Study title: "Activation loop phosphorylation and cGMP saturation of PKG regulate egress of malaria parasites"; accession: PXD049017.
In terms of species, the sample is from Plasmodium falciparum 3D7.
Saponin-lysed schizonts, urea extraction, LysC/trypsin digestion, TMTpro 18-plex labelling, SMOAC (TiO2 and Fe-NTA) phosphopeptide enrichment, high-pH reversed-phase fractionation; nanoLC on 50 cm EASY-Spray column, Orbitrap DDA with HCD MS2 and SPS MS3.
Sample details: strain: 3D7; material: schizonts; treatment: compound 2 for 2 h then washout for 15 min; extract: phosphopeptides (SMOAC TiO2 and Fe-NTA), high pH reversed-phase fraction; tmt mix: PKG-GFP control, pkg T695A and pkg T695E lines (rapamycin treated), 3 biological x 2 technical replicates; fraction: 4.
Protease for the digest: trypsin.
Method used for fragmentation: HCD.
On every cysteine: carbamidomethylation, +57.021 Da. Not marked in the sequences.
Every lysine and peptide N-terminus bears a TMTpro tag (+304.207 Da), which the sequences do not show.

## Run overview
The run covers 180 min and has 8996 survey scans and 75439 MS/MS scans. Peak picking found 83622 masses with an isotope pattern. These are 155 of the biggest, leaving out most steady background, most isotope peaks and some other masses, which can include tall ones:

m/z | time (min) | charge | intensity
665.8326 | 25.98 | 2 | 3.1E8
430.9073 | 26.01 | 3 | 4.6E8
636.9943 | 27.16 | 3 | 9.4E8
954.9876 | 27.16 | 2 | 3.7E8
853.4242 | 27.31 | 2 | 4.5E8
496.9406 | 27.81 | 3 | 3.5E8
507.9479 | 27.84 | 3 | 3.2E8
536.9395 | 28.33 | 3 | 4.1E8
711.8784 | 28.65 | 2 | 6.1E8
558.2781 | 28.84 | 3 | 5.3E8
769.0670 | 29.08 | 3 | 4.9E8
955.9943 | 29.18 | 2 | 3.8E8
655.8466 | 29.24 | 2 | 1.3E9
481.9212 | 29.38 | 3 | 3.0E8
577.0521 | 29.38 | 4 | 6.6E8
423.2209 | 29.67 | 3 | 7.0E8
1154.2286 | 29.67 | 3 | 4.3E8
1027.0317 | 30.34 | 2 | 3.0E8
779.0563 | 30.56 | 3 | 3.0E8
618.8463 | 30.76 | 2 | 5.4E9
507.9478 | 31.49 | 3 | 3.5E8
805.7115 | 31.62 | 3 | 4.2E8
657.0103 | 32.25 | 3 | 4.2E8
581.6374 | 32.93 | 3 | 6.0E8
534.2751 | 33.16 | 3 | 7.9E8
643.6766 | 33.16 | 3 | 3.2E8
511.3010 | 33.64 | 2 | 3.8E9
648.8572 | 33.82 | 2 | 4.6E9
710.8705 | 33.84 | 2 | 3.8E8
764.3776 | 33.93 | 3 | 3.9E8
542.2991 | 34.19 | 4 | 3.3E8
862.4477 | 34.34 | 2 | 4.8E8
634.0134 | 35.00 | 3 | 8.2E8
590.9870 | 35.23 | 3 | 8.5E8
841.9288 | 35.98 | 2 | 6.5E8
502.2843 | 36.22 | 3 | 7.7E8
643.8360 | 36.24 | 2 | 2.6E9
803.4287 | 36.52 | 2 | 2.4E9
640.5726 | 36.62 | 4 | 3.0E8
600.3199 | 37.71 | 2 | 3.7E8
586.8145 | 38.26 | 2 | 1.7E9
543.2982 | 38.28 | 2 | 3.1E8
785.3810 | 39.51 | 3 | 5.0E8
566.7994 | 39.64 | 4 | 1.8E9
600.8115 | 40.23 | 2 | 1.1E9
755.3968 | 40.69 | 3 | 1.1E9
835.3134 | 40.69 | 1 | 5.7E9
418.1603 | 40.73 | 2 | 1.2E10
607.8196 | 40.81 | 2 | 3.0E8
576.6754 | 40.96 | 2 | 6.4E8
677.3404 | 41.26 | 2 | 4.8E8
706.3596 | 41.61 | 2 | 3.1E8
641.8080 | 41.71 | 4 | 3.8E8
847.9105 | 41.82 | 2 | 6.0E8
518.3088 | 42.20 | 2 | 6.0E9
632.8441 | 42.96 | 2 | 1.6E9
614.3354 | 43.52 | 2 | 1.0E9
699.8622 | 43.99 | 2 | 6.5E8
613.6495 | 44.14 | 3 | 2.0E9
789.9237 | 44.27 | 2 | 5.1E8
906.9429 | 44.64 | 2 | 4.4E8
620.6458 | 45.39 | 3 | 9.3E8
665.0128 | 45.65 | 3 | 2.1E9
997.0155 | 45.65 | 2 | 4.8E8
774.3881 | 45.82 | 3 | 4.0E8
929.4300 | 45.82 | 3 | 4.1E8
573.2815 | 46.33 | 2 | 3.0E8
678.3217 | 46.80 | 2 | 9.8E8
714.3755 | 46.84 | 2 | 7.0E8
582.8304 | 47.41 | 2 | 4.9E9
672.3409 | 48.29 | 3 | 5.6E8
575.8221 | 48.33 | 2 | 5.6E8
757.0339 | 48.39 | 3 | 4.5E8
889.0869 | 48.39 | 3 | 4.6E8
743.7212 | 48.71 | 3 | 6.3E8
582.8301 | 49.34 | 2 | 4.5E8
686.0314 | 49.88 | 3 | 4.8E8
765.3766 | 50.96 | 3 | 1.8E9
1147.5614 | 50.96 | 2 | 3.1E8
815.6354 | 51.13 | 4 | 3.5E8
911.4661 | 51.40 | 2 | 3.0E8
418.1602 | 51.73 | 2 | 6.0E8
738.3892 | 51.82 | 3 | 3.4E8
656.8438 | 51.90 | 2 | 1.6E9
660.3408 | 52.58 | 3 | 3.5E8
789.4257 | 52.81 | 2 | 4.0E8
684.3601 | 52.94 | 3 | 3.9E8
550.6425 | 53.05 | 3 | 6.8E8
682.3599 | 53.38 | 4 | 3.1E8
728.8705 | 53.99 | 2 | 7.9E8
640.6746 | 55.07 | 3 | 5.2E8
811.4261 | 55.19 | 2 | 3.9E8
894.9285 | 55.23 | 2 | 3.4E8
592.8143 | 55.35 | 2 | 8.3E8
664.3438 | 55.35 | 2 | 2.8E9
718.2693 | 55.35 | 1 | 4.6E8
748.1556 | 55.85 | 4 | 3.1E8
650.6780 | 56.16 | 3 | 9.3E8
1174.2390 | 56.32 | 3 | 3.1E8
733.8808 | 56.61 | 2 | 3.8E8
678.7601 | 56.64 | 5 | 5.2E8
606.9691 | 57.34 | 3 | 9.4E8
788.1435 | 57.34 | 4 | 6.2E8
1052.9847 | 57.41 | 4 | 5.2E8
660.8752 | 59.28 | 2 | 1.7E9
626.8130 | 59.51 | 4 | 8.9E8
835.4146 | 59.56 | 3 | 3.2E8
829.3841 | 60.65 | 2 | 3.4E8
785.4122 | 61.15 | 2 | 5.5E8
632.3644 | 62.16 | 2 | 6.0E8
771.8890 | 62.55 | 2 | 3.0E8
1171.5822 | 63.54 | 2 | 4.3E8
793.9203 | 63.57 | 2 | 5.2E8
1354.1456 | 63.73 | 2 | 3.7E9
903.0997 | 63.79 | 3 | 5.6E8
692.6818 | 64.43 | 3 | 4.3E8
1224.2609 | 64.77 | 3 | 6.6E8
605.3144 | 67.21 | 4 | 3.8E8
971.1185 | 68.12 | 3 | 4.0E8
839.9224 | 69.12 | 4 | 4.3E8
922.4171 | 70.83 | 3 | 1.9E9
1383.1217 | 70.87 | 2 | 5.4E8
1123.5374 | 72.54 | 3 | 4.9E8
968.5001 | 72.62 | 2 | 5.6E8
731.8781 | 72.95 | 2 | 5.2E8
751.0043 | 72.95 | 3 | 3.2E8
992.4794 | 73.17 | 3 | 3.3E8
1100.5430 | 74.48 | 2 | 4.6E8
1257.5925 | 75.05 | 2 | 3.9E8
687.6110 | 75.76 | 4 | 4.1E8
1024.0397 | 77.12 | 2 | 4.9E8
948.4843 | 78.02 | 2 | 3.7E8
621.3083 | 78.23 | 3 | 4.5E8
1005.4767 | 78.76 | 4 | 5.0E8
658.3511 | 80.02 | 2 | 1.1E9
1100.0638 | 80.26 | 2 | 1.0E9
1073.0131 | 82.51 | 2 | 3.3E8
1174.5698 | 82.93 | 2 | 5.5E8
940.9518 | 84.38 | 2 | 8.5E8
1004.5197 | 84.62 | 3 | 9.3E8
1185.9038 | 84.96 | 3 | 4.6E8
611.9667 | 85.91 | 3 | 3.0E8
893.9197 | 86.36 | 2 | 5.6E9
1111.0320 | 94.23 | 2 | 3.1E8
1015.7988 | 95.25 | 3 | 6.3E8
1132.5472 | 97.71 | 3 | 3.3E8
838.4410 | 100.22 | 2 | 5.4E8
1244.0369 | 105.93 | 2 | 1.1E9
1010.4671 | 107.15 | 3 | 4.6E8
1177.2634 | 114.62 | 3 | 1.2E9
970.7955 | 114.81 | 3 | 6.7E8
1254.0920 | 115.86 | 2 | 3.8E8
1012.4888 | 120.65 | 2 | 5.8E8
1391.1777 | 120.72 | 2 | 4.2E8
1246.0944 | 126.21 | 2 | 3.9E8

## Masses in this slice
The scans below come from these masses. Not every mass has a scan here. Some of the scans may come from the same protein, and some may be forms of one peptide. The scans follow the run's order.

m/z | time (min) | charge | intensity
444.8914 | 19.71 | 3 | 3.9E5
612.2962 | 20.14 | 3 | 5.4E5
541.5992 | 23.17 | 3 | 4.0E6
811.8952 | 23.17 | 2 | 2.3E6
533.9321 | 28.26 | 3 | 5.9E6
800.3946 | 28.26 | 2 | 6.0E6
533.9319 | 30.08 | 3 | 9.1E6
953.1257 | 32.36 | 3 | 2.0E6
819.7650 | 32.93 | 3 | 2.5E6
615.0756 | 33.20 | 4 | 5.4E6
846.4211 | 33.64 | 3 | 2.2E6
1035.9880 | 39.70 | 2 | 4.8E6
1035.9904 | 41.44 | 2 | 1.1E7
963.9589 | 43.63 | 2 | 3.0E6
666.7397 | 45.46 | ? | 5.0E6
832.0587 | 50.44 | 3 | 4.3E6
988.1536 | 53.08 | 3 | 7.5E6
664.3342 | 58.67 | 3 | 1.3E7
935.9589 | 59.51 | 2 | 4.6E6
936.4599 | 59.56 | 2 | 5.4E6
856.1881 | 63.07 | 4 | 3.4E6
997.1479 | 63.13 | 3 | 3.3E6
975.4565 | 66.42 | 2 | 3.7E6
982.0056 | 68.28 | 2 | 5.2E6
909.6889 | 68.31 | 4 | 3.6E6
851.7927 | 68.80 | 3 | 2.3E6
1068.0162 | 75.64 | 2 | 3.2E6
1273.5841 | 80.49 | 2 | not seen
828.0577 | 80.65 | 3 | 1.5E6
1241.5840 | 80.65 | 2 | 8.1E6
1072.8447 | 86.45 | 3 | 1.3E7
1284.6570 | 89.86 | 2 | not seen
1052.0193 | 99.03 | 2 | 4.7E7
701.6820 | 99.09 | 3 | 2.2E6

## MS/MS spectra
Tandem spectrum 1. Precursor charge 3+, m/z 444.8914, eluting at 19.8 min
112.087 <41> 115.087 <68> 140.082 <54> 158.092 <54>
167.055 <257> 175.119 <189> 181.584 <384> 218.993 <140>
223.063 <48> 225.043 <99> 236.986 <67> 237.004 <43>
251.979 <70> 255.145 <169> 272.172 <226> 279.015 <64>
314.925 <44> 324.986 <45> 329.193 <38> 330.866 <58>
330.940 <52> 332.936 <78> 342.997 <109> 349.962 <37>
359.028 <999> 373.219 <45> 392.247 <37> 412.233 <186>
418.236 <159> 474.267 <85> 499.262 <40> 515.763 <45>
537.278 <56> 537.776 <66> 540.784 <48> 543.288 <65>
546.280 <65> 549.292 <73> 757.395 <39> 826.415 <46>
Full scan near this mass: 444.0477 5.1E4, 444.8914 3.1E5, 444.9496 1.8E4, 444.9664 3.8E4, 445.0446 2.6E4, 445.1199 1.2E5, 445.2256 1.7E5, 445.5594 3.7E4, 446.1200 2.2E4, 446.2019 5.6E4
Peak assignments: {"imm R-NH3": 112.087, "y1-NH3": 158.092, "y1": 175.119, "y2-NH3": 255.145, "y2": 272.172, "y3": 373.219, "b1": 392.247, "parent-H3PO4³⁺": 412.233, "y4": 474.267, "y5-H3PO4": 543.288}
Sequence: SSGRS(ph)TTPR
Assignment confidence: about even, 60%
Other contenders: SS(ph)GRSTTPR [less likely, 25%]; S(ph)SGRSTTPR [less likely, 10%]
The site of the modification is ambiguous.

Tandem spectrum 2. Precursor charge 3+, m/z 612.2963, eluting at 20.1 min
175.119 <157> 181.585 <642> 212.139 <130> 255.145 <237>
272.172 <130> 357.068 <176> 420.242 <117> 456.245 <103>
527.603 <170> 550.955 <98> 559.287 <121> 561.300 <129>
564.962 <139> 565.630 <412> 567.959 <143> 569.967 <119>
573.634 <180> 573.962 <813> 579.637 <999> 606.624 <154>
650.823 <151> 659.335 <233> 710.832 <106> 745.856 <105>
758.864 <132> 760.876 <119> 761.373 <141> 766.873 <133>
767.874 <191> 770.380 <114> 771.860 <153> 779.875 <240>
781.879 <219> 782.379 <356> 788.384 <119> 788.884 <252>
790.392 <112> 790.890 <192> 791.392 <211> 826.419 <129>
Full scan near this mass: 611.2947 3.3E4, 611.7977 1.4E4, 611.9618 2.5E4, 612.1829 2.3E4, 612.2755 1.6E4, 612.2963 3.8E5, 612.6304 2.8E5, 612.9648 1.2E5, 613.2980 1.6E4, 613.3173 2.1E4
Peak assignments: {"y1": 175.119, "y2-NH3": 255.145, "y2": 272.172, "b1": 420.242, "y5": 561.300, "parent-H3PO4³⁺": 579.637, "parent-NH3³⁺": 606.624, "y13-H3PO4²⁺": 659.335, "b5-NH3": 790.392}
Sequence: DSSGRSS(ph)GRSTTPR
Assignment confidence: less likely, 25%
Other contenders: DSSGRS(ph)SGRSTTPR [less likely, 25%]; DS(ph)SGRSSGRSTTPR [less likely, 15%]; DSS(ph)GRSSGRSTTPR [less likely, 10%]
The site of the modification is ambiguous.

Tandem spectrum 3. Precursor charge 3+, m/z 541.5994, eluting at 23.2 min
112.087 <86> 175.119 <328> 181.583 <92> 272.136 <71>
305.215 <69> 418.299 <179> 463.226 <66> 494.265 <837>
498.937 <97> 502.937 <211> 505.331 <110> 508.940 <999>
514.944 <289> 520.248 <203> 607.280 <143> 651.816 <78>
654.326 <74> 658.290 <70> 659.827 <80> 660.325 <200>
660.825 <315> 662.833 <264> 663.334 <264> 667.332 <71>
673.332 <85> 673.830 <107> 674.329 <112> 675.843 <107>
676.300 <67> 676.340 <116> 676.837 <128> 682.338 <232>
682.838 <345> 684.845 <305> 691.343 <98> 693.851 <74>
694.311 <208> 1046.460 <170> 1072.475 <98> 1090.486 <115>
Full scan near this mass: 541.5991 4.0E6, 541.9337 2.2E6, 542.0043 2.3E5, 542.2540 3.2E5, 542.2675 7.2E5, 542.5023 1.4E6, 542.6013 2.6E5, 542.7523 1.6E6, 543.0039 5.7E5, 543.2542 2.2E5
Peak assignments: {"imm R-NH3": 112.087, "y1": 175.119, "y2-NH3": 272.136, "whole tag": 305.215, "b1": 418.299, "y4": 463.226, "b2": 505.331, "parent-H3PO4³⁺": 508.940, "y5": 520.248, "y6": 607.280, "y7-H2O": 676.300, "y7": 694.311}
Sequence: ISTS(ph)RSSGSSNR
Assignment confidence: about even, 50%
Other contenders: IST(ph)SRSSGSSNR [about even, 40%]; ISTSRS(ph)SGSSNR [less likely, 5%]
The site of the modification is ambiguous.

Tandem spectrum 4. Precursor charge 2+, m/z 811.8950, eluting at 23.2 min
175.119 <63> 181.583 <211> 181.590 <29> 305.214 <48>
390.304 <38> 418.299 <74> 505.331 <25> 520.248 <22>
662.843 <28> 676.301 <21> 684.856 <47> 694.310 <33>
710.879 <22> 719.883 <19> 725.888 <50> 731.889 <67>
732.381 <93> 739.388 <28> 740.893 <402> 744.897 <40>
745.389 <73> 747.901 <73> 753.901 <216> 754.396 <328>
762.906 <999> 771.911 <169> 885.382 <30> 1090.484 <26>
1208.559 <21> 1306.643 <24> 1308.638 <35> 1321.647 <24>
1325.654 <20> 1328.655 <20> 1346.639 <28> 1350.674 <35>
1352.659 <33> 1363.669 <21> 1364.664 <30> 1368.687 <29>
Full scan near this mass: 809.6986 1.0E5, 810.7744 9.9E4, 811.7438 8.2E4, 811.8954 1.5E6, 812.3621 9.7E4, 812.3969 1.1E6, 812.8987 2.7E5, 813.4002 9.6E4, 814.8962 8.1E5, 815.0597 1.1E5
Peak assignments: {"y1": 175.119, "whole tag": 305.214, "a1": 390.304, "b1": 418.299, "b2": 505.331, "y5": 520.248, "y7-H2O": 676.301, "y7": 694.310, "parent-H3PO4²⁺": 762.906}
Sequence: ISTS(ph)RSSGSSNR
Assignment confidence: about even, 40%
Other contenders: IST(ph)SRSSGSSNR [less likely, 30%]; ISTSRSS(ph)GSSNR [less likely, 5%]; ISTSRS(ph)SGSSNR [less likely, 5%]
The site of the modification is ambiguous.

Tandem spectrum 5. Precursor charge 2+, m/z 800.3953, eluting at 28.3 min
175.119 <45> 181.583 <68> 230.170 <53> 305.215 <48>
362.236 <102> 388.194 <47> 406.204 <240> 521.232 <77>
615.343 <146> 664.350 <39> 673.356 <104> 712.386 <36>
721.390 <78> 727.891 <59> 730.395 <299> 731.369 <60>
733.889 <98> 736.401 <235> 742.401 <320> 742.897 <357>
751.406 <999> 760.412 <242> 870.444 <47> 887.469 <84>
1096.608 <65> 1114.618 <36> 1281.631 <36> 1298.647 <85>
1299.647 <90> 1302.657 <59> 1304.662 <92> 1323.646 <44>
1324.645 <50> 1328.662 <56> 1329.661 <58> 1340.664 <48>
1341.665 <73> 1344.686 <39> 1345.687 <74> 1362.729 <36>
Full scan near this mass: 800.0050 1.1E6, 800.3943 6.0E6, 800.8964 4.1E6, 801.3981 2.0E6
Peak assignments: {"y1": 175.119, "whole tag": 305.215, "b1": 362.236, "y4-H2O": 388.194, "y4": 406.204, "y5": 521.232, "b4-H3PO4": 615.343, "b11-H3PO4²⁺": 664.350, "parent-H3PO4²⁺": 751.406, "y8-NH3": 870.444, "y8": 887.469, "b8-H3PO4": 1096.608}
Sequence: GPSS(ph)PLRDSSGR
Assignment confidence: highly likely, 85%
Other contenders: GPS(ph)SPLRDSSGR [less likely, 15%]
The site of the modification is ambiguous.

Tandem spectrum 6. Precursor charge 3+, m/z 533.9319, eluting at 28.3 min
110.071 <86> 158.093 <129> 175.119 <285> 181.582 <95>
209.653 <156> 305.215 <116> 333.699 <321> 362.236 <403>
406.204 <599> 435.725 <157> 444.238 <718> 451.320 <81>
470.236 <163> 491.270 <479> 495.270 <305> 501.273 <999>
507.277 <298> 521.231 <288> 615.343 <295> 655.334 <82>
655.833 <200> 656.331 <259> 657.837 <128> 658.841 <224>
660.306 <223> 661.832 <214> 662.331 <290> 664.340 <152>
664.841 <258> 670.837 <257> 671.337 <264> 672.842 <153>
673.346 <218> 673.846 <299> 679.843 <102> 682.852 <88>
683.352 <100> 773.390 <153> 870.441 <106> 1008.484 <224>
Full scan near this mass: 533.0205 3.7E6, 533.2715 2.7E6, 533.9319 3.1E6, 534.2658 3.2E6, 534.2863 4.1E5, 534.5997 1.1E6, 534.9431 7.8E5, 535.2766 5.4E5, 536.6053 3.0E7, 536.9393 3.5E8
The same neutral mass as scan 5, in a different charge state and at about the same time. Shared peaks include that scan's b1, y1, y4 and y5.
Peak assignments: {"y1-NH3": 158.093, "y1": 175.119, "whole tag": 305.215, "b1": 362.236, "y4": 406.204, "y8-NH3²⁺": 435.725, "y8²⁺": 444.238, "parent-H3PO4³⁺": 501.273, "y5": 521.231, "b4-H3PO4": 615.343, "PLRDSS internal": 656.331, "y6-NH3": 660.306, "y7-NH3": 773.390, "y8-NH3": 870.441}
Sequence: GPSS(ph)PLRDSSGR
Assignment confidence: more likely than not, 75%
Other contenders: GPS(ph)SPLRDSSGR [less likely, 15%]
The site of the modification is ambiguous.

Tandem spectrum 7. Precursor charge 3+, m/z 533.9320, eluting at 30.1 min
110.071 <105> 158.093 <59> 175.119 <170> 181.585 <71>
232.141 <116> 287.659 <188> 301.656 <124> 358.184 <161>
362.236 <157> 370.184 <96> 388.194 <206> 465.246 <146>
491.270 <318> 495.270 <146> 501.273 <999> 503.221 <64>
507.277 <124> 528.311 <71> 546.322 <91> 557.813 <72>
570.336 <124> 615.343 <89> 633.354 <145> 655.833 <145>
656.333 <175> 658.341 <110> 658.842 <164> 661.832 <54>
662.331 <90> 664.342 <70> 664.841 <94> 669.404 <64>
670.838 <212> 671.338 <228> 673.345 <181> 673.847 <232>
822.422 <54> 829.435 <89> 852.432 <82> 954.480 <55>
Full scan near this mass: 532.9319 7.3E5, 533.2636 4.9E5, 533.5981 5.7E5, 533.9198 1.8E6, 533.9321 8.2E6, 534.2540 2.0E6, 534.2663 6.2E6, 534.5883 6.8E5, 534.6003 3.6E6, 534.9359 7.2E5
Peak assignments: {"y1-NH3": 158.093, "y1": 175.119, "y2": 232.141, "b1": 362.236, "y4-H3PO4": 388.194, "parent-H3PO4³⁺": 501.273, "y5-H3PO4": 503.221, "b3-H2O": 528.311, "b3": 546.322, "b8²⁺": 557.813, "b4-H2O": 615.343, "b4": 633.354}
Sequence: GPSSPLRDSS(ph)GR
Assignment confidence: more likely than not, 65%
Other contenders: GPSSPLRDS(ph)SGR [less likely, 30%]
The site of the modification is ambiguous.

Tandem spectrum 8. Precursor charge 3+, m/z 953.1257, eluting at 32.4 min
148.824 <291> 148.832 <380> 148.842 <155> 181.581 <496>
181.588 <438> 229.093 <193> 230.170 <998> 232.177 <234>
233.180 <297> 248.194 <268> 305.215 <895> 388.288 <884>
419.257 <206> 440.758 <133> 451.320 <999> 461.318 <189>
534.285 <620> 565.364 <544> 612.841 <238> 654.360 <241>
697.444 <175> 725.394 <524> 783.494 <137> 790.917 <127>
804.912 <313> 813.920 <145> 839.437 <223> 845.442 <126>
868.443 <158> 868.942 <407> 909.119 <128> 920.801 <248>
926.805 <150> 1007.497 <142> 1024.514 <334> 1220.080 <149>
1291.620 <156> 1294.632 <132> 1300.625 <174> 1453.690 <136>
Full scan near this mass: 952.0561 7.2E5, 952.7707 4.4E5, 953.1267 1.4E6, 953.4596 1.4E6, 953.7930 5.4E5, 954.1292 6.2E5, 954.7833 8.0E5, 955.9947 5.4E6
Peak assignments: {"whole tag": 305.215, "b1": 419.257, "y1": 451.320, "b2": 534.285, "y2": 565.364, "b5²⁺": 612.841, "b6-H3PO4²⁺": 654.360, "y3": 725.394, "y4": 839.437, "b10-H3PO4²⁺": 868.443, "y6-NH3": 1007.497, "y6": 1024.514}
Sequence: NDKEET(ph)GNEQANNCNK
Assignment confidence: almost certain, 99%

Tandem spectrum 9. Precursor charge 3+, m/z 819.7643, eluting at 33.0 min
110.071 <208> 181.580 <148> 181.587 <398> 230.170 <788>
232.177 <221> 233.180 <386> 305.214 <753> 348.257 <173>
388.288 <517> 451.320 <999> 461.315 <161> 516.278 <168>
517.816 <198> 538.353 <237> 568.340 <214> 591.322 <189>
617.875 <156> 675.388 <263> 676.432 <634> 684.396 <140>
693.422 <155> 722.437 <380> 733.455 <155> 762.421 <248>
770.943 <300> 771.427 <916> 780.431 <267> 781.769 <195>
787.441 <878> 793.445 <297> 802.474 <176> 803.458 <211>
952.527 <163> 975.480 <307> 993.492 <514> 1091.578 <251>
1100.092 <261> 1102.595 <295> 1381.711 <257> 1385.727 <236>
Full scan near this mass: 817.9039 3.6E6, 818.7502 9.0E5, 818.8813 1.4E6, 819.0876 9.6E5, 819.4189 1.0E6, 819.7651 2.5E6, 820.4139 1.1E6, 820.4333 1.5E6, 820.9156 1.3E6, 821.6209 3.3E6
Peak assignments: {"whole tag": 305.214, "y1": 451.320, "b1": 461.315, "y2": 538.353, "y7-NH3²⁺": 684.396, "b9-H3PO4²⁺": 803.458, "y6": 952.527, "b6-H3PO4": 975.480}
Sequence: RNSS(ph)EDKPTSESK
Assignment confidence: about even, 45%
Other contenders: RNS(ph)SEDKPTSESK [about even, 40%]; RNSSEDKPT(ph)SESK [less likely, 10%]
The site of the modification is ambiguous.

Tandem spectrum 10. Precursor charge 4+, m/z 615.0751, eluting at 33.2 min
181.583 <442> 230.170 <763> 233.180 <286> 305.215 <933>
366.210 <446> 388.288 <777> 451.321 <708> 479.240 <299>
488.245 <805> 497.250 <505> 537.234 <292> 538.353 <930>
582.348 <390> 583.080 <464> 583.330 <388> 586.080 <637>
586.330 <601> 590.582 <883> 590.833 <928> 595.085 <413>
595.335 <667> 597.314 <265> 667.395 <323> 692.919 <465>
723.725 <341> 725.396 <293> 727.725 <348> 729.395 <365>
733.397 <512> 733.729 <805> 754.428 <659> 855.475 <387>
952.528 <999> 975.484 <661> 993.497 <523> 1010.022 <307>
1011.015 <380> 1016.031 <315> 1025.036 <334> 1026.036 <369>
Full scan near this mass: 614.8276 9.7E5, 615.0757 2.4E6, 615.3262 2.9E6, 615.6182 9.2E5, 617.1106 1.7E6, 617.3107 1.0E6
Peak assignments: {"whole tag": 305.215, "b4-H3PO4²⁺": 366.210, "y1": 451.321, "b6-H3PO4²⁺": 488.245, "b6²⁺": 537.234, "y2": 538.353, "parent-H3PO4⁴⁺": 590.582, "parent-H3PO4⁴⁺ 13C": 590.833, "y3": 667.395, "y7²⁺": 692.919, "y4": 754.428, "y5": 855.475, "y6": 952.528, "b6-H3PO4": 975.484}
Sequence: RNSS(ph)EDKPTSESK
Assignment confidence: more likely than not, 80%
Other contenders: RNS(ph)SEDKPTSESK [less likely, 20%]
The site of the modification is ambiguous.

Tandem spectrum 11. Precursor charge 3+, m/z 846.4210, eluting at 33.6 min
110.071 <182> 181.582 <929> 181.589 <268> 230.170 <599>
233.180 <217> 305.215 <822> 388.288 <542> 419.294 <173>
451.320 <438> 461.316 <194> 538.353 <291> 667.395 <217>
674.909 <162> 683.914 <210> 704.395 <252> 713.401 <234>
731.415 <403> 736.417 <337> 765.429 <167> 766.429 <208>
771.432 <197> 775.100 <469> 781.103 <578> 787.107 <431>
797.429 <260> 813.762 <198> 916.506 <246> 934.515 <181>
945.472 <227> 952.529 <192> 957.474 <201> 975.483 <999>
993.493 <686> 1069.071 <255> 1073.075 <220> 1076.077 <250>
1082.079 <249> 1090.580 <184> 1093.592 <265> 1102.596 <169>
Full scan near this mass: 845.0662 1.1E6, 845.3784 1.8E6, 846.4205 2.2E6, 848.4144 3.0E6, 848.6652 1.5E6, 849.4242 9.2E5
Peak assignments: {"whole tag": 305.215, "y1": 451.320, "b1": 461.316, "y2": 538.353, "y3": 667.395, "y7-H3PO4²⁺": 683.914, "b7-H3PO4²⁺": 704.395, "b4-H3PO4": 731.415, "y4-H3PO4": 736.417, "parent-H3PO4³⁺": 813.762, "y6-H3PO4": 934.515, "b6-H3PO4": 975.483}
Sequence: RNSS(ph)EDKPTS(ph)ESK
Assignment confidence: more likely than not, 70%
Other contenders: RNS(ph)SEDKPTS(ph)ESK [less likely, 20%]
The site of the modification is ambiguous.

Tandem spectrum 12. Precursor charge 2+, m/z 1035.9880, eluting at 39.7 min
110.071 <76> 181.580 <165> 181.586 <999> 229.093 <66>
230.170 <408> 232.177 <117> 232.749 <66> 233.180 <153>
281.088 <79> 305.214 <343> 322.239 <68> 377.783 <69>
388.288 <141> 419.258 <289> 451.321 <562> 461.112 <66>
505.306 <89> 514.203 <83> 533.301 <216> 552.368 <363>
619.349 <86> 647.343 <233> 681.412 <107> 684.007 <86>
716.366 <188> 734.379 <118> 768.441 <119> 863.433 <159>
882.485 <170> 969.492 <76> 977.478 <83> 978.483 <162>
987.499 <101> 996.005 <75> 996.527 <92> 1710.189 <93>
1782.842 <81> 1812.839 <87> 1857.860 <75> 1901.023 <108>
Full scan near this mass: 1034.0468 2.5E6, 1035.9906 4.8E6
Peak assignments: {"NN internal": 229.093, "whole tag": 305.214, "b1": 419.258, "y1": 451.321, "a2": 505.306, "b2": 533.301, "y2": 552.368, "a3": 619.349, "b3": 647.343, "y3": 681.412, "b4-H3PO4": 716.366, "y4": 768.441, "b5-H3PO4": 863.433, "y5": 882.485, "b6-H3PO4": 977.478, "y6": 996.527}
Sequence: NNNS(ph)FNNNSETK
Assignment confidence: almost certain, 99%

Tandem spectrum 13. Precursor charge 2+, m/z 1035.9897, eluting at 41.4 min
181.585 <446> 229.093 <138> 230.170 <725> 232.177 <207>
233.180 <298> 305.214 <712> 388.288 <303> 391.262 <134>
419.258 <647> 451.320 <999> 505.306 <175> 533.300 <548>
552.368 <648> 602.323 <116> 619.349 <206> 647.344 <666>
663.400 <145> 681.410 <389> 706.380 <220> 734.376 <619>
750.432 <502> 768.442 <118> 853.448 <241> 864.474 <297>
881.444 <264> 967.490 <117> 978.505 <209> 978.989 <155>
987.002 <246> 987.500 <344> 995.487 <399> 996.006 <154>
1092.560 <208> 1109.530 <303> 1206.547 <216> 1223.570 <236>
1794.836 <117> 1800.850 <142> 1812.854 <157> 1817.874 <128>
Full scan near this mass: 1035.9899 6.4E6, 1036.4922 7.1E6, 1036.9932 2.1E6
Same precursor as scan 12, but 2 min later. A modification may sit on another residue here, which would move the fragments between the two sites. Recurring here: that scan's b1, b2, b3, y1, y2 and y3.
Peak assignments: {"NN internal": 229.093, "whole tag": 305.214, "a1": 391.262, "b1": 419.258, "y1": 451.320, "a2": 505.306, "b2": 533.300, "y2": 552.368, "a3": 619.349, "b3": 647.344, "y3-H2O": 663.400, "y3": 681.410, "a4": 706.380, "b4": 734.376, "y4-H3PO4": 750.432, "a5": 853.448, "y5-H3PO4": 864.474, "b5": 881.444, "a6": 967.490, "parent-H3PO4²⁺": 987.002, "parent-H3PO4²⁺ 13C": 987.500, "b6": 995.487, "y7-H3PO4": 1092.560, "b7": 1109.530, "b8-NH3": 1206.547, "b8": 1223.570}
Sequence: NNNSFNNNS(ph)ETK
Assignment confidence: almost certain, 99%

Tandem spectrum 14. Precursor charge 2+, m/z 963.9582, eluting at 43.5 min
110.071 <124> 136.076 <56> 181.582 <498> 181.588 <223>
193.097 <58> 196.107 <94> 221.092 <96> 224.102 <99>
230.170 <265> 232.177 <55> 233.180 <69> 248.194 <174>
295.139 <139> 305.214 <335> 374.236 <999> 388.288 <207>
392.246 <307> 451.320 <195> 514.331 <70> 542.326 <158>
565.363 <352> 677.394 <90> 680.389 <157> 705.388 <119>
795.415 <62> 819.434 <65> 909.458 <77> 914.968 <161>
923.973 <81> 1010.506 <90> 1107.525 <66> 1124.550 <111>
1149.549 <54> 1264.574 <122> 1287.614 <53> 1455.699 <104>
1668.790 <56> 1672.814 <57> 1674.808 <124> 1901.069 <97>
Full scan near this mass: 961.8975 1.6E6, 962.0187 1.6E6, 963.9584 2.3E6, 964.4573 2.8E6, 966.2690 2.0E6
Peak assignments: {"imm Y": 136.076, "whole tag": 305.214, "y1": 451.320, "b3-H3PO4": 542.326, "y2": 565.363, "y3": 680.389, "b4-H3PO4": 705.388, "y4": 795.415, "b5-H3PO4": 819.434, "y5": 909.458, "parent-H3PO4²⁺": 914.968, "y6": 1010.506, "y7-NH3": 1107.525, "y7": 1124.550, "b8-H3PO4": 1149.549, "b9-H3PO4": 1264.574, "y8": 1287.614, "y10": 1455.699}
Sequence: S(ph)PAYNTNDDNK
Assignment confidence: almost certain, 99%

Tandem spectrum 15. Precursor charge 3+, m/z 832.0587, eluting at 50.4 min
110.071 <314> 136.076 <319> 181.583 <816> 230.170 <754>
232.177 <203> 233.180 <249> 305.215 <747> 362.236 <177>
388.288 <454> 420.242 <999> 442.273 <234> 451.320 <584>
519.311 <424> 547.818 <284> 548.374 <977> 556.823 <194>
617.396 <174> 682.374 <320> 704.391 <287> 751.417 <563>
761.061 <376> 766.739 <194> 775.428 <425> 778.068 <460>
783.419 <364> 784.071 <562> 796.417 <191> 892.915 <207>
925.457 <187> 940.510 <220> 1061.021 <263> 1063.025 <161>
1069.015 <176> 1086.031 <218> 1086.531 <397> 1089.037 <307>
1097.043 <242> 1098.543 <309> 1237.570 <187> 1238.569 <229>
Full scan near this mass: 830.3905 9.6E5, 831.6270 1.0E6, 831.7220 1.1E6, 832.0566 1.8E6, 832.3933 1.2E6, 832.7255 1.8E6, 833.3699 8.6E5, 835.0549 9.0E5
Peak assignments: -
Sequence: unassigned

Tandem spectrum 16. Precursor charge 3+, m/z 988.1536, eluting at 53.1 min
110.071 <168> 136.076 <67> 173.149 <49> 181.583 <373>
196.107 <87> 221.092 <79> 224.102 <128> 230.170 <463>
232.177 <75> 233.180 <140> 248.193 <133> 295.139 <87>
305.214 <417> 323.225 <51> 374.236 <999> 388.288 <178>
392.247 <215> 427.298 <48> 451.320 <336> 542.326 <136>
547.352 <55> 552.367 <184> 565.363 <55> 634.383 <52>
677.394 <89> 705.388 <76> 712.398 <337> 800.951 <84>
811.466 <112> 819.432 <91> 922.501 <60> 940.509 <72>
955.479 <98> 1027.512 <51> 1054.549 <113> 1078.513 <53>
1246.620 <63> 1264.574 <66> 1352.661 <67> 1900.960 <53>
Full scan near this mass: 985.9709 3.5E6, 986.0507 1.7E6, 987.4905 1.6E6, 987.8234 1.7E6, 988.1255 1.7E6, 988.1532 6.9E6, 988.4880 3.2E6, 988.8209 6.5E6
Peak assignments: {"imm Y": 136.076, "whole tag": 305.214, "y1": 451.320, "b3-H3PO4": 542.326, "y2": 552.367, "b4-H3PO4": 705.388, "y3": 712.398, "y8²⁺": 800.951, "y4": 811.466, "b5-H3PO4": 819.432, "y5-H2O": 922.501, "y5": 940.509, "b13-H3PO4²⁺": 1027.512, "y6": 1054.549, "b9-H3PO4": 1264.574}
Sequence: S(ph)PAYNTNDDNKNEVCTK
Assignment confidence: almost certain, 99%

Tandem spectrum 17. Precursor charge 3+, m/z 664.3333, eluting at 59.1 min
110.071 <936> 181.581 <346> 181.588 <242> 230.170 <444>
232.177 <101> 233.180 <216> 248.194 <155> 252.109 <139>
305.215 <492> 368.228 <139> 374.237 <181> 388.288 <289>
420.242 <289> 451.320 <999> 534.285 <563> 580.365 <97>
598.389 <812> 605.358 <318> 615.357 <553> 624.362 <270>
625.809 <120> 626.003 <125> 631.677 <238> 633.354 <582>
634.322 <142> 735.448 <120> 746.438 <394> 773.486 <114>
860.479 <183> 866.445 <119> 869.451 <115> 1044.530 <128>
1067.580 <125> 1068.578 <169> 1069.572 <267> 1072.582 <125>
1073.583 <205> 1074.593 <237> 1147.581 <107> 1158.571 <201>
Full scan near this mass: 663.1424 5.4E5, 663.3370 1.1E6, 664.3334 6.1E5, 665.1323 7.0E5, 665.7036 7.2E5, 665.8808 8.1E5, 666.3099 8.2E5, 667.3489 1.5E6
Peak assignments: {"imm H": 110.071, "NH internal": 252.109, "whole tag": 305.215, "y3²⁺": 368.228, "b1": 420.242, "y1": 451.320, "b2": 534.285, "y2": 598.389, "a3": 605.358, "parent-H3PO4³⁺": 631.677, "b3": 633.354, "y3": 735.448, "b4": 746.438, "b5": 860.479, "b7-H3PO4": 1044.530, "y7-H3PO4": 1147.581, "b8-H3PO4": 1158.571}
Sequence: DNVINS(ph)DNHFK
Assignment confidence: almost certain, 99%

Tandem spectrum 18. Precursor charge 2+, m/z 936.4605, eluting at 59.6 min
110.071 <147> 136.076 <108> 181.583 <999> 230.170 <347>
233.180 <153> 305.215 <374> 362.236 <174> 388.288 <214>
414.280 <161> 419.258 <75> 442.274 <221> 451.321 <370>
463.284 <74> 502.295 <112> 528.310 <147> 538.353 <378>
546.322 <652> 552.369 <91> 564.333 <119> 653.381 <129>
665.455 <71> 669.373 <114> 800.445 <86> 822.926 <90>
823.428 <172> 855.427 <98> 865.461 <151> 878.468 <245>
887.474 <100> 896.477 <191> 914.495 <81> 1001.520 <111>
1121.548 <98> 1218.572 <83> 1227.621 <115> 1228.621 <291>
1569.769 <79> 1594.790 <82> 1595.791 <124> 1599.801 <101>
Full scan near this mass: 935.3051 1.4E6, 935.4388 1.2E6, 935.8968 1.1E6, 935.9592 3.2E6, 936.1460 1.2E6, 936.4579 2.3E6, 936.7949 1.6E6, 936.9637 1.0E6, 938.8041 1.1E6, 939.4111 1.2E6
Peak assignments: {"whole tag": 305.215, "b1": 362.236, "y1": 451.321, "b2": 463.284, "y2": 538.353, "b3-H3PO4": 546.322, "y3": 653.381, "y4": 800.445, "y5-H2O": 896.477, "y5": 914.495, "y6": 1001.520, "y8": 1227.621, "y8 13C": 1228.621}
Sequence: GTT(ph)PESNFDSK at M+1
Assignment confidence: almost certain, 98%

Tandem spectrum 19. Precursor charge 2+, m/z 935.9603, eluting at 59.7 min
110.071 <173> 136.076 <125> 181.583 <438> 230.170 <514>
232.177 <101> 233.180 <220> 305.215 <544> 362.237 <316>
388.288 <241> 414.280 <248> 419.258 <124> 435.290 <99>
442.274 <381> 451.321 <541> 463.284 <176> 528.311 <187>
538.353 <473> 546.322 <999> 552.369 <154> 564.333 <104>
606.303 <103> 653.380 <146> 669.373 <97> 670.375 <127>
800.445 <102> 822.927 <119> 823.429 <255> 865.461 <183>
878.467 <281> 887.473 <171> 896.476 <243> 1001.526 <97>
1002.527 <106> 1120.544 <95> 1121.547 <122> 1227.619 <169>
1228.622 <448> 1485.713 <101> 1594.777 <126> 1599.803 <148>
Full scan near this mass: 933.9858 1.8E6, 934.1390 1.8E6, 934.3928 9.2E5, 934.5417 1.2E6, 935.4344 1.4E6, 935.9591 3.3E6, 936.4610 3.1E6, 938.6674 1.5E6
Peak assignments: {"whole tag": 305.215, "b1": 362.237, "a2": 435.290, "y1": 451.321, "b2": 463.284, "y2": 538.353, "b3-H3PO4": 546.322, "y3": 653.380, "y4": 800.445, "y5-H2O": 896.476, "y6": 1001.526, "y6 13C": 1002.527, "y8": 1227.619}
Sequence: GTT(ph)PESNFDSK
Assignment confidence: almost certain, 98%

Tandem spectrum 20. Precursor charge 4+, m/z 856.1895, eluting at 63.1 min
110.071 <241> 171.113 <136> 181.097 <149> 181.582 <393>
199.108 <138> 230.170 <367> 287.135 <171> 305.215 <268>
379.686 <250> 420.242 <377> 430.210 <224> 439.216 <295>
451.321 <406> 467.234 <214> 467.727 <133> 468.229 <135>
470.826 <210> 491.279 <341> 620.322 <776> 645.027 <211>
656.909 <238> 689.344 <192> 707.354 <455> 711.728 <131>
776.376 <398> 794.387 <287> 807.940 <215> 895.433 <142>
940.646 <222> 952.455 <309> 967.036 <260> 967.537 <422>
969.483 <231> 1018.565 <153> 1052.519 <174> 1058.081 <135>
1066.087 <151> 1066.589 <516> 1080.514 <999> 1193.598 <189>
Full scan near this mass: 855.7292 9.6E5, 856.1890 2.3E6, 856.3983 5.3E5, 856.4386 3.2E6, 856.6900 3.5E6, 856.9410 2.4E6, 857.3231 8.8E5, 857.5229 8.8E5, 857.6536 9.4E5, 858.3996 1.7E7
Peak assignments: {"imm H": 110.071, "GI internal": 171.113, "PT-H2O internal": 181.097, "PT internal": 199.108, "TGQ internal": 287.135, "whole tag": 305.215, "b1": 420.242, "y1": 451.321, "y3²⁺": 470.826, "b2": 491.279, "b3": 620.322, "y7²⁺": 656.909, "b4-H2O": 689.344, "b4": 707.354, "b5-H2O": 776.376, "b5": 794.387, "b6": 895.433, "y3": 940.646, "b7": 952.455, "y13-H3PO4²⁺": 967.036, "y13-H3PO4²⁺ 13C": 967.537, "a8": 1052.519, "y15-H3PO4²⁺": 1066.087, "b8": 1080.514, "b9": 1193.598}
Sequence: DAESSTGQIPTPTES(ph)SHGISDGKK
Assignment confidence: less likely, 35%
Other contenders: DAESSTGQIPTPTESS(ph)HGISDGKK [less likely, 30%]; DAESSTGQIPTPT(ph)ESSHGISDGKK [less likely, 20%]; DAESSTGQIPT(ph)PTESSHGISDGKK [less likely, 10%]
The site of the modification is ambiguous.

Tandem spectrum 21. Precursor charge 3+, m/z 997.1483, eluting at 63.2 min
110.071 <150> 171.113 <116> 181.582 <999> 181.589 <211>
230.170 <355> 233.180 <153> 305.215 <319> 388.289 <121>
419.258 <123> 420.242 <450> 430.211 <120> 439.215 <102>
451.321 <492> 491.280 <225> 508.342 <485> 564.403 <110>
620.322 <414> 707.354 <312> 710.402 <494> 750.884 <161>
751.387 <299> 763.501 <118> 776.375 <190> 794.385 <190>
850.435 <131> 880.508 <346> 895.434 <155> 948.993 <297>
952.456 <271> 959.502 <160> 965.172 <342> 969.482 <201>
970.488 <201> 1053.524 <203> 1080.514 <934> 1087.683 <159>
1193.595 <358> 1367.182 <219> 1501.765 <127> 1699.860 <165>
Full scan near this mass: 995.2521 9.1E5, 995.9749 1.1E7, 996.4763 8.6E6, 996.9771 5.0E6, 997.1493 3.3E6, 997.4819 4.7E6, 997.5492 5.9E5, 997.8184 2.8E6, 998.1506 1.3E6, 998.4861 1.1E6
Peak assignments: {"imm H": 110.071, "GI internal": 171.113, "whole tag": 305.215, "b1": 420.242, "y1": 451.321, "b2": 491.280, "y2": 508.342, "b3": 620.322, "b4": 707.354, "y4": 710.402, "y12-H3PO4²⁺": 750.884, "b5-H2O": 776.375, "b5": 794.385, "y6": 880.508, "b6": 895.434, "b7": 952.456, "b8": 1080.514, "b9": 1193.595}
Sequence: DAESSTGQIPTPTESS(ph)HGISDGK
Assignment confidence: about even, 45%
Other contenders: DAESSTGQIPTPTES(ph)SHGISDGK [about even, 40%]; DAESSTGQIPTPT(ph)ESSHGISDGK [less likely, 10%]
The site of the modification is ambiguous.

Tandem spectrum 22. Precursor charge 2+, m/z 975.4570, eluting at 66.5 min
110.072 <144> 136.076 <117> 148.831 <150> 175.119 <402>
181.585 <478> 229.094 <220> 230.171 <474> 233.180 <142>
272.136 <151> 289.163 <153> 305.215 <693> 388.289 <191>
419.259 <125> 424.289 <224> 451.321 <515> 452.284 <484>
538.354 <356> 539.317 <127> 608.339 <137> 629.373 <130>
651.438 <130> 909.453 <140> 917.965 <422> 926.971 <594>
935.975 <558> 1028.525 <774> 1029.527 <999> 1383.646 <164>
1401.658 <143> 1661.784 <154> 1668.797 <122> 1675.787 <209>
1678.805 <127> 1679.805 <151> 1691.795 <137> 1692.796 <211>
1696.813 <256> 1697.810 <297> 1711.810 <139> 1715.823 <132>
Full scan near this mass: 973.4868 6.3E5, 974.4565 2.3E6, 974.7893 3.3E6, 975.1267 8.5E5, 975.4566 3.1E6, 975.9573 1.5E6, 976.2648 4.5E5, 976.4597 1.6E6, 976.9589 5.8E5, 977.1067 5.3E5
Peak assignments: {"y1": 175.119, "y2-NH3": 272.136, "y2": 289.163, "whole tag": 305.215, "a1": 424.289, "b1": 452.284, "b2": 539.317, "b3-H3PO4": 608.339, "y5": 629.373, "y9": 1028.525, "y9 13C": 1029.527}
Sequence: FSS(ph)TDGNNNNIINR
Assignment confidence: more likely than not, 80%
Other contenders: FSST(ph)DGNNNNIINR [less likely, 15%]
The site of the modification is ambiguous.

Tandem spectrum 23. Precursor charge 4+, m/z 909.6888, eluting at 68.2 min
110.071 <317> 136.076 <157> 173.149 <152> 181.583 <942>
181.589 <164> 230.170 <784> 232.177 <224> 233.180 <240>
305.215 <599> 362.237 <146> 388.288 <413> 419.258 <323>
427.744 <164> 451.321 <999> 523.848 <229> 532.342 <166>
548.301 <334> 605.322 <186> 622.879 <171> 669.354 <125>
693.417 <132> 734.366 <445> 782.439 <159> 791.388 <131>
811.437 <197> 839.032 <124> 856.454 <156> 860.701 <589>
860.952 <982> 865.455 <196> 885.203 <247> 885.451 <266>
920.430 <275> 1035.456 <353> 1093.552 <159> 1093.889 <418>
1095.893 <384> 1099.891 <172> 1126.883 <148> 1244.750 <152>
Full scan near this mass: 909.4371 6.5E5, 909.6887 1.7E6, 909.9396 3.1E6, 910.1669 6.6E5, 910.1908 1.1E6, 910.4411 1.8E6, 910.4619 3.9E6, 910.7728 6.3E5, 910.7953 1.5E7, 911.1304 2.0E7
Peak assignments: {"imm Y": 136.076, "whole tag": 305.215, "b1": 362.237, "b2": 419.258, "y1": 451.321, "y3²⁺": 523.848, "b3": 548.301, "b4": 605.322, "y5-H3PO4²⁺": 622.879, "b5": 734.366, "b6": 791.388, "y6-H3PO4²⁺": 839.032, "parent-H3PO4⁴⁺": 885.203, "parent-H3PO4⁴⁺ 13C": 885.451, "b7": 920.430, "b8": 1035.456, "y5-H3PO4": 1244.750}
Sequence: GGEGEGEDS(ph)EECQIKES(ph)YKK
Assignment confidence: almost certain, 98%

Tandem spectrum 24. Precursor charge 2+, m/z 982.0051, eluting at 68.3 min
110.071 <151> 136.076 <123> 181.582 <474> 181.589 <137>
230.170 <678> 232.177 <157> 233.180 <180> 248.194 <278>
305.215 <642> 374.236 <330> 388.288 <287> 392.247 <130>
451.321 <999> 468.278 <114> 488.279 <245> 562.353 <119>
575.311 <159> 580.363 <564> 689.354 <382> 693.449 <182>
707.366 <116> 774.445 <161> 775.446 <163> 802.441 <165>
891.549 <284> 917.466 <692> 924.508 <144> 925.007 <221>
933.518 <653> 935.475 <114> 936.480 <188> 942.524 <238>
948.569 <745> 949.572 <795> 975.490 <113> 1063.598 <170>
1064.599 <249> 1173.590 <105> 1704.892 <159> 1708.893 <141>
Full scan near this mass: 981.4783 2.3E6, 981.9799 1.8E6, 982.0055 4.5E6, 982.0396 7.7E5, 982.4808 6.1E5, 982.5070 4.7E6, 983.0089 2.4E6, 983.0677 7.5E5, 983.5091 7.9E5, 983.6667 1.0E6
Peak assignments: {"whole tag": 305.215, "b1": 392.247, "y1": 451.321, "b2-H2O": 488.279, "y2-H2O": 562.353, "b3-H3PO4": 575.311, "y2": 580.363, "b4-H3PO4": 689.354, "y3": 693.449, "b5-H3PO4": 802.441, "y5": 891.549, "b6-H3PO4": 917.466, "y6": 948.569, "y6 13C": 949.572, "y7": 1063.598}
Sequence: SNS(ph)NIDGPTIEK
Assignment confidence: more likely than not, 80%
Other contenders: S(ph)NSNIDGPTIEK [less likely, 15%]
The site of the modification is ambiguous.

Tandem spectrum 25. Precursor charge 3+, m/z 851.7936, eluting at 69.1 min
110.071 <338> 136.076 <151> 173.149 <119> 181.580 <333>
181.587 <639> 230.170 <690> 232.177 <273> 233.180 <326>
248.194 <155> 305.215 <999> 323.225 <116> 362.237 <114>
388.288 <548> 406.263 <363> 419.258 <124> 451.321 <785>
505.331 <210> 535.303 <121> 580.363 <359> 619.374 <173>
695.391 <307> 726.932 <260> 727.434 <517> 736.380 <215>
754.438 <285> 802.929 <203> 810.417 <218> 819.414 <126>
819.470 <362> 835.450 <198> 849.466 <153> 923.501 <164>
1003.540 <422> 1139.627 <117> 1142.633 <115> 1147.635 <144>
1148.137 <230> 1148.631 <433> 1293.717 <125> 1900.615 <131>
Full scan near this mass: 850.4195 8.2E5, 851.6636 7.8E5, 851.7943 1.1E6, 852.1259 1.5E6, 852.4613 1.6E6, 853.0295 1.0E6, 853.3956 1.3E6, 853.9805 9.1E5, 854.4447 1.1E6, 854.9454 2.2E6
Peak assignments: {"whole tag": 305.215, "b1": 406.263, "y1": 451.321, "b2": 505.331, "y2": 580.363, "b3": 619.374, "y3": 695.391, "y7²⁺": 726.932, "y4": 810.417, "b5": 835.450, "y5": 923.501, "b7-H3PO4": 1003.540}
Sequence: TVNSEVS(ph)PKLDDEK
Assignment confidence: highly likely, 95%

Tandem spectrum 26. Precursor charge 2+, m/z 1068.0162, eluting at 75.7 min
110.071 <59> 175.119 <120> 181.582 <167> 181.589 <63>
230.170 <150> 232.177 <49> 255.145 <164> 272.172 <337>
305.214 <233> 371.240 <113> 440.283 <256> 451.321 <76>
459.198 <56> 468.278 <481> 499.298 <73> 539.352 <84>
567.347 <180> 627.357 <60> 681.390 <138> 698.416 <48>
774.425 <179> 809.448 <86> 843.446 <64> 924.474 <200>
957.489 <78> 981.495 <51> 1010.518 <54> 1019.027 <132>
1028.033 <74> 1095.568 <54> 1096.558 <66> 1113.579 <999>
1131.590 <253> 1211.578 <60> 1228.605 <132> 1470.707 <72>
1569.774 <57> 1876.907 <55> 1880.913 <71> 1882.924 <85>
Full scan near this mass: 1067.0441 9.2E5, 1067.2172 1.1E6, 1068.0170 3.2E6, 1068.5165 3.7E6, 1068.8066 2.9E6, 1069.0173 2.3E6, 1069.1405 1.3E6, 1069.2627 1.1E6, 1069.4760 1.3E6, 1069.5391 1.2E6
Peak assignments: -
Sequence: unidentified

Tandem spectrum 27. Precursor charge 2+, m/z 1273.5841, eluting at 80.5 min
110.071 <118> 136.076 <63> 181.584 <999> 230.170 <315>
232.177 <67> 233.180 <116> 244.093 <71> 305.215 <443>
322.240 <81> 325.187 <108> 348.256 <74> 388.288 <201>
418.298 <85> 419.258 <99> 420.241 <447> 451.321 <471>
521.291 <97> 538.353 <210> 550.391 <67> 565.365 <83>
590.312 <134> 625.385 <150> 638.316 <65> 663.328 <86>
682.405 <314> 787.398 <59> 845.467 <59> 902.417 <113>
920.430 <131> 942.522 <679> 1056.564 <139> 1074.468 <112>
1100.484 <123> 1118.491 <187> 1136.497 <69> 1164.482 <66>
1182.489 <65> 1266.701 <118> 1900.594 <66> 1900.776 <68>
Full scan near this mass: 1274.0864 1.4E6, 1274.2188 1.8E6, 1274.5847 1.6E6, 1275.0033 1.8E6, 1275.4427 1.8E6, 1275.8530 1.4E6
Peak assignments: {"imm Y": 136.076, "whole tag": 305.215, "PLN internal": 325.187, "b1": 420.241, "y1": 451.321, "b2": 521.291, "y2": 538.353, "b3-H3PO4": 590.312, "y3": 625.385, "y4": 682.405, "y5": 845.467, "b6-H3PO4": 920.430, "y6": 942.522, "y7": 1056.564, "b8-H3PO4": 1182.489, "y9": 1266.701}
Sequence: DTS(ph)TNDM(ox)DPLNPYGSSK
Assignment confidence: more likely than not, 75%
Other contenders: DTST(ph)NDM(ox)DPLNPYGSSK [less likely, 20%]
The site of the modification is ambiguous.

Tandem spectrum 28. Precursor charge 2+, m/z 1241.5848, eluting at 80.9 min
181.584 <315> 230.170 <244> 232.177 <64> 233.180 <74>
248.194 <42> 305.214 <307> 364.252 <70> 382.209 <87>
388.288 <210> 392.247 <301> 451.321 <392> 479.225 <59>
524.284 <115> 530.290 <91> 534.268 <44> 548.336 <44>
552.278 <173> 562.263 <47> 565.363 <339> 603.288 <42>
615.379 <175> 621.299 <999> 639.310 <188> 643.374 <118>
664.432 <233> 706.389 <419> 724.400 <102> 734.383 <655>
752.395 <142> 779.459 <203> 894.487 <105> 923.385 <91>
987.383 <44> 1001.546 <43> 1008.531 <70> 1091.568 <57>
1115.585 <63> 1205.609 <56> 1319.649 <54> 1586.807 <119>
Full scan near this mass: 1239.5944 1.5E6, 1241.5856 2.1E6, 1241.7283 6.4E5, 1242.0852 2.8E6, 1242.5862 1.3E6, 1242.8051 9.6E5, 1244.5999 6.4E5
Peak assignments: {"whole tag": 305.214, "a1": 364.252, "PGLN internal": 382.209, "b1": 392.247, "y1": 451.321, "a2": 524.284, "b2-H2O": 534.268, "y2-NH3": 548.336, "b2": 552.278, "y2": 565.363, "b3-H3PO4": 621.299, "y3": 664.432, "b4-H3PO4": 734.383, "y4": 779.459, "y5": 894.487, "b7-H3PO4": 1001.546, "y6": 1008.531, "y7-CH4SO": 1091.568, "b8-H3PO4": 1115.585, "y8-CH4SO": 1205.609, "y9-CH4SO": 1319.649, "y12-CH4SO": 1586.807}
Sequence: SCS(ph)IPGLNNM(ox)NDDVNK
Assignment confidence: almost certain, 99%

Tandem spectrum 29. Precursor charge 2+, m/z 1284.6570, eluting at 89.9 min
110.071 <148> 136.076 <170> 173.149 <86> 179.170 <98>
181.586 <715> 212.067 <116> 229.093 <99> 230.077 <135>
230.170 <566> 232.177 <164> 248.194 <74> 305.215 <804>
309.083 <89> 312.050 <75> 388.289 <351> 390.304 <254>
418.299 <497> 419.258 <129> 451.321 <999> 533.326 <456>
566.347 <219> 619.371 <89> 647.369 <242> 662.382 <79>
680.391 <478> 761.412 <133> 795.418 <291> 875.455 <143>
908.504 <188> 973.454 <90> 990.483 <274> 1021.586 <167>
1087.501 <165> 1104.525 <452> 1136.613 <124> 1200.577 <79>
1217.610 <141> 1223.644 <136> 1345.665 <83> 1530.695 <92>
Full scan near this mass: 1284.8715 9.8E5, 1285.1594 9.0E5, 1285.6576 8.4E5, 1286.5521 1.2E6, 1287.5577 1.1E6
Peak assignments: {"NN internal": 229.093, "DN internal": 230.077, "whole tag": 305.215, "a1": 390.304, "b1": 418.299, "y1": 451.321, "b2": 533.326, "y2": 566.347, "a3": 619.371, "b3": 647.369, "y3-H2O": 662.382, "y3": 680.391, "b4": 761.412, "y4": 795.418, "b5": 875.455, "y5": 908.504, "b6-NH3": 973.454, "b6": 990.483, "y6": 1021.586, "b7-NH3": 1087.501, "b7": 1104.525, "y7": 1136.613, "b8-NH3": 1200.577, "b8": 1217.610, "y8": 1223.644, "b9": 1345.665, "b11-NH3": 1530.695}
Sequence: LDNNNDNIQSDLLDNDK
Assignment confidence: almost certain, 99%

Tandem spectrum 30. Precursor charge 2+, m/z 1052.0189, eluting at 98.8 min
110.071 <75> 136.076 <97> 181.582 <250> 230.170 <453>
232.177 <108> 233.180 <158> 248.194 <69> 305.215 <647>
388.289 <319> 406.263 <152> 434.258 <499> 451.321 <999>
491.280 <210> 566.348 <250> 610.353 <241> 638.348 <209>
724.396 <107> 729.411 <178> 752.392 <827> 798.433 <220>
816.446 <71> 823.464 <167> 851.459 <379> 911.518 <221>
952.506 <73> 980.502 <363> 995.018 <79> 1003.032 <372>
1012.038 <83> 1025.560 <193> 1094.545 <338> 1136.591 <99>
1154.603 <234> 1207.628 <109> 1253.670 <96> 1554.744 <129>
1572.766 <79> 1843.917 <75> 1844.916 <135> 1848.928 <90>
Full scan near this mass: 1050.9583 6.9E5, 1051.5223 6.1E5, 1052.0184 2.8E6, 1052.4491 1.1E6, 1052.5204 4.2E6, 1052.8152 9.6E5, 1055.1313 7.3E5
Peak assignments: {"imm Y": 136.076, "whole tag": 305.215, "a1": 406.263, "b1": 434.258, "y1": 451.321, "b2": 491.280, "y2": 566.348, "a3": 610.353, "b3": 638.348, "a4": 724.396, "y3": 729.411, "b4": 752.392, "y4-H3PO4": 798.433, "a5": 823.464, "b5": 851.459, "y5-H3PO4": 911.518, "a6": 952.506, "b6": 980.502, "parent-H3PO4²⁺": 1003.032, "y6-H3PO4": 1025.560, "b7": 1094.545, "y7-H3PO4": 1154.603, "b8": 1207.628, "y8-H3PO4": 1253.670, "b11-H3PO4": 1554.744}
Sequence: EGFNVENLS(ph)YDK
Assignment confidence: almost certain, 99%

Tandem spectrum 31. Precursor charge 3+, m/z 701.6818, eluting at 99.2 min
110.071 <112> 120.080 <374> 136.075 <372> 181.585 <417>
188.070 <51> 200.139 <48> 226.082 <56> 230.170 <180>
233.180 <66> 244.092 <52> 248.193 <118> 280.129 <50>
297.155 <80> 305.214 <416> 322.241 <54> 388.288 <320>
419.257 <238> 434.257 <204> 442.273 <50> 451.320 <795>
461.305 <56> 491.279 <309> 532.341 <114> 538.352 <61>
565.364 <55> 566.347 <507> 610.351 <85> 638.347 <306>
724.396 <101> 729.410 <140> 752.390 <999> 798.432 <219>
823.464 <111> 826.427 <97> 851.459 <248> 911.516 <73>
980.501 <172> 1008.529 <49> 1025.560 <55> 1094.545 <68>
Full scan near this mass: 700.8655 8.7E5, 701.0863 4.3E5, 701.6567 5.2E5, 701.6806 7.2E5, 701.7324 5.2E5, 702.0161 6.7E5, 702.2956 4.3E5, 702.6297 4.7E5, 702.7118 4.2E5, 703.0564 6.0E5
Same neutral mass as scan 30, at another charge and at about the same time. Recurring here: that scan's b3, b4, b5, b6, b7, y1, y2 and y3.
Peak assignments: {"imm F": 120.080, "imm Y": 136.075, "EN-H2O internal": 226.082, "EN internal": 244.092, "whole tag": 305.214, "b1": 434.257, "y1": 451.320, "b2": 491.279, "y2": 566.347, "a3": 610.351, "b3": 638.347, "a4": 724.396, "y3": 729.410, "b4": 752.390, "y4-H3PO4": 798.432, "a5": 823.464, "b5": 851.459, "y5-H3PO4": 911.516, "b6": 980.501, "y6-H3PO4": 1025.560, "b7": 1094.545}
Sequence: EGFNVENLS(ph)YDK
Assignment confidence: almost certain, 99%

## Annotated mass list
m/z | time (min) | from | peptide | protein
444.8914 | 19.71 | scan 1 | SSGRS(ph)TTPR (site uncertain) | Early transcribed membrane protein 10.2 (Q8IJ76)
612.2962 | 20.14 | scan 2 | DSSGRSS(ph)GRSTTPR (only a guess) | Early transcribed membrane protein 10.2 (Q8IJ76), if the peptide is right
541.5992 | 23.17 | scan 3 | ISTS(ph)RSSGSSNR (site uncertain) | Early transcribed membrane protein 10.2 (Q8IJ76)
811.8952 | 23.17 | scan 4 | ISTS(ph)RSSGSSNR (site uncertain) | Early transcribed membrane protein 10.2 (Q8IJ76)
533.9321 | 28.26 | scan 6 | GPSS(ph)PLRDSSGR (site uncertain) | Early transcribed membrane protein 10.2 (Q8IJ76)
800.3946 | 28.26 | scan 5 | GPSS(ph)PLRDSSGR (site uncertain) | Early transcribed membrane protein 10.2 (Q8IJ76)
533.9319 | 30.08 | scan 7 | GPSSPLRDSS(ph)GR (site uncertain) | Early transcribed membrane protein 10.2 (Q8IJ76)
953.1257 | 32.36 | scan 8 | NDKEET(ph)GNEQANNCNK | RING-type E3 ubiquitin transferase (Q8I586)
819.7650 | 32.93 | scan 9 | RNSS(ph)EDKPTSESK (site uncertain) | Early transcribed membrane protein 10.2 (Q8IJ76)
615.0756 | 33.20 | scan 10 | RNSS(ph)EDKPTSESK (site uncertain) | Early transcribed membrane protein 10.2 (Q8IJ76)
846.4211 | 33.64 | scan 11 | RNSS(ph)EDKPTS(ph)ESK (site uncertain) | Early transcribed membrane protein 10.2 (Q8IJ76)
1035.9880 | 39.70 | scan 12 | NNNS(ph)FNNNSETK | RING-type E3 ubiquitin transferase (Q8I586)
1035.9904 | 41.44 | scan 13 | NNNSFNNNS(ph)ETK | RING-type E3 ubiquitin transferase (Q8I586)
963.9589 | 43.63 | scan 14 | S(ph)PAYNTNDDNK | RING-type E3 ubiquitin transferase (Q8I586)
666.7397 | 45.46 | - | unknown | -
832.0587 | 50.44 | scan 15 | unknown | -
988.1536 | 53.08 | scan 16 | S(ph)PAYNTNDDNKNEVCTK | RING-type E3 ubiquitin transferase (Q8I586)
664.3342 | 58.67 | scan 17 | DNVINS(ph)DNHFK | RING-type E3 ubiquitin transferase (Q8I586)
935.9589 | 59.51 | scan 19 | GTT(ph)PESNFDSK | Early transcribed membrane protein 10.2 (Q8IJ76)
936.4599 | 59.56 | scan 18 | GTT(ph)PESNFDSK at M+1 | Early transcribed membrane protein 10.2 (Q8IJ76)
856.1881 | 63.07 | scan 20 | DAESSTGQIPTPTES(ph)SHGISDGKK (site uncertain) | Early transcribed membrane protein 10.2 (Q8IJ76)
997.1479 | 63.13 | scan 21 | DAESSTGQIPTPTESS(ph)HGISDGK (site uncertain) | Early transcribed membrane protein 10.2 (Q8IJ76)
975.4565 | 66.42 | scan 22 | FSS(ph)TDGNNNNIINR (site uncertain) | RING-type E3 ubiquitin transferase (Q8I586)
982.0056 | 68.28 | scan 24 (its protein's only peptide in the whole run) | SNS(ph)NIDGPTIEK (site uncertain) | Protein FAM136A (O96217) (rests on one peptide)
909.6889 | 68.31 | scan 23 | GGEGEGEDS(ph)EECQIKES(ph)YKK | RING-type E3 ubiquitin transferase (Q8I586)
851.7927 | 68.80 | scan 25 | TVNSEVS(ph)PKLDDEK | Early transcribed membrane protein 10.2 (Q8IJ76)
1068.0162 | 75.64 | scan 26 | unknown | -
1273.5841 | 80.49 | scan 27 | DTS(ph)TNDM(ox)DPLNPYGSSK (site uncertain) | Early transcribed membrane protein 10.2 (Q8IJ76)
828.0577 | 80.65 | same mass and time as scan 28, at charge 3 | SCS(ph)IPGLNNM(ox)NDDVNK | RING-type E3 ubiquitin transferase (Q8I586)
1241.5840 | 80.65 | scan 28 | SCS(ph)IPGLNNM(ox)NDDVNK | RING-type E3 ubiquitin transferase (Q8I586)
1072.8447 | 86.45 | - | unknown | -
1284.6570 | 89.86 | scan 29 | LDNNNDNIQSDLLDNDK | RING-type E3 ubiquitin transferase (Q8I586)
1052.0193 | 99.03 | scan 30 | EGFNVENLS(ph)YDK | RING-type E3 ubiquitin transferase (Q8I586)
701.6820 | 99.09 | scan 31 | EGFNVENLS(ph)YDK | RING-type E3 ubiquitin transferase (Q8I586)

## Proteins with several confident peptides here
- Scans 1, 3, 4, 5, 6, 7, 9, 10, 11, 18, 19, 20, 21, 25 and 27: 9 peptides of Early transcribed membrane protein 10.2 (PF3D7_1033200, Q8IJ76). These scans cover residues 133-146, 211-275, 309-320 and 331-351 of its 355 residues. Scan 2 may belong here too.
- Scans 8, 12, 13, 14, 16, 17, 22, 23, 28, 29, 30 and 31: 10 peptides of RING-type E3 ubiquitin transferase (PF3D7_1233600, Q8I586). These scans cover residues 512-527, 641-657, 1229-1245, 2044-2055, 2098-2111, 2129-2148, 3559-3570, 3913-3928 and 4388-4398 of its 5439 residues.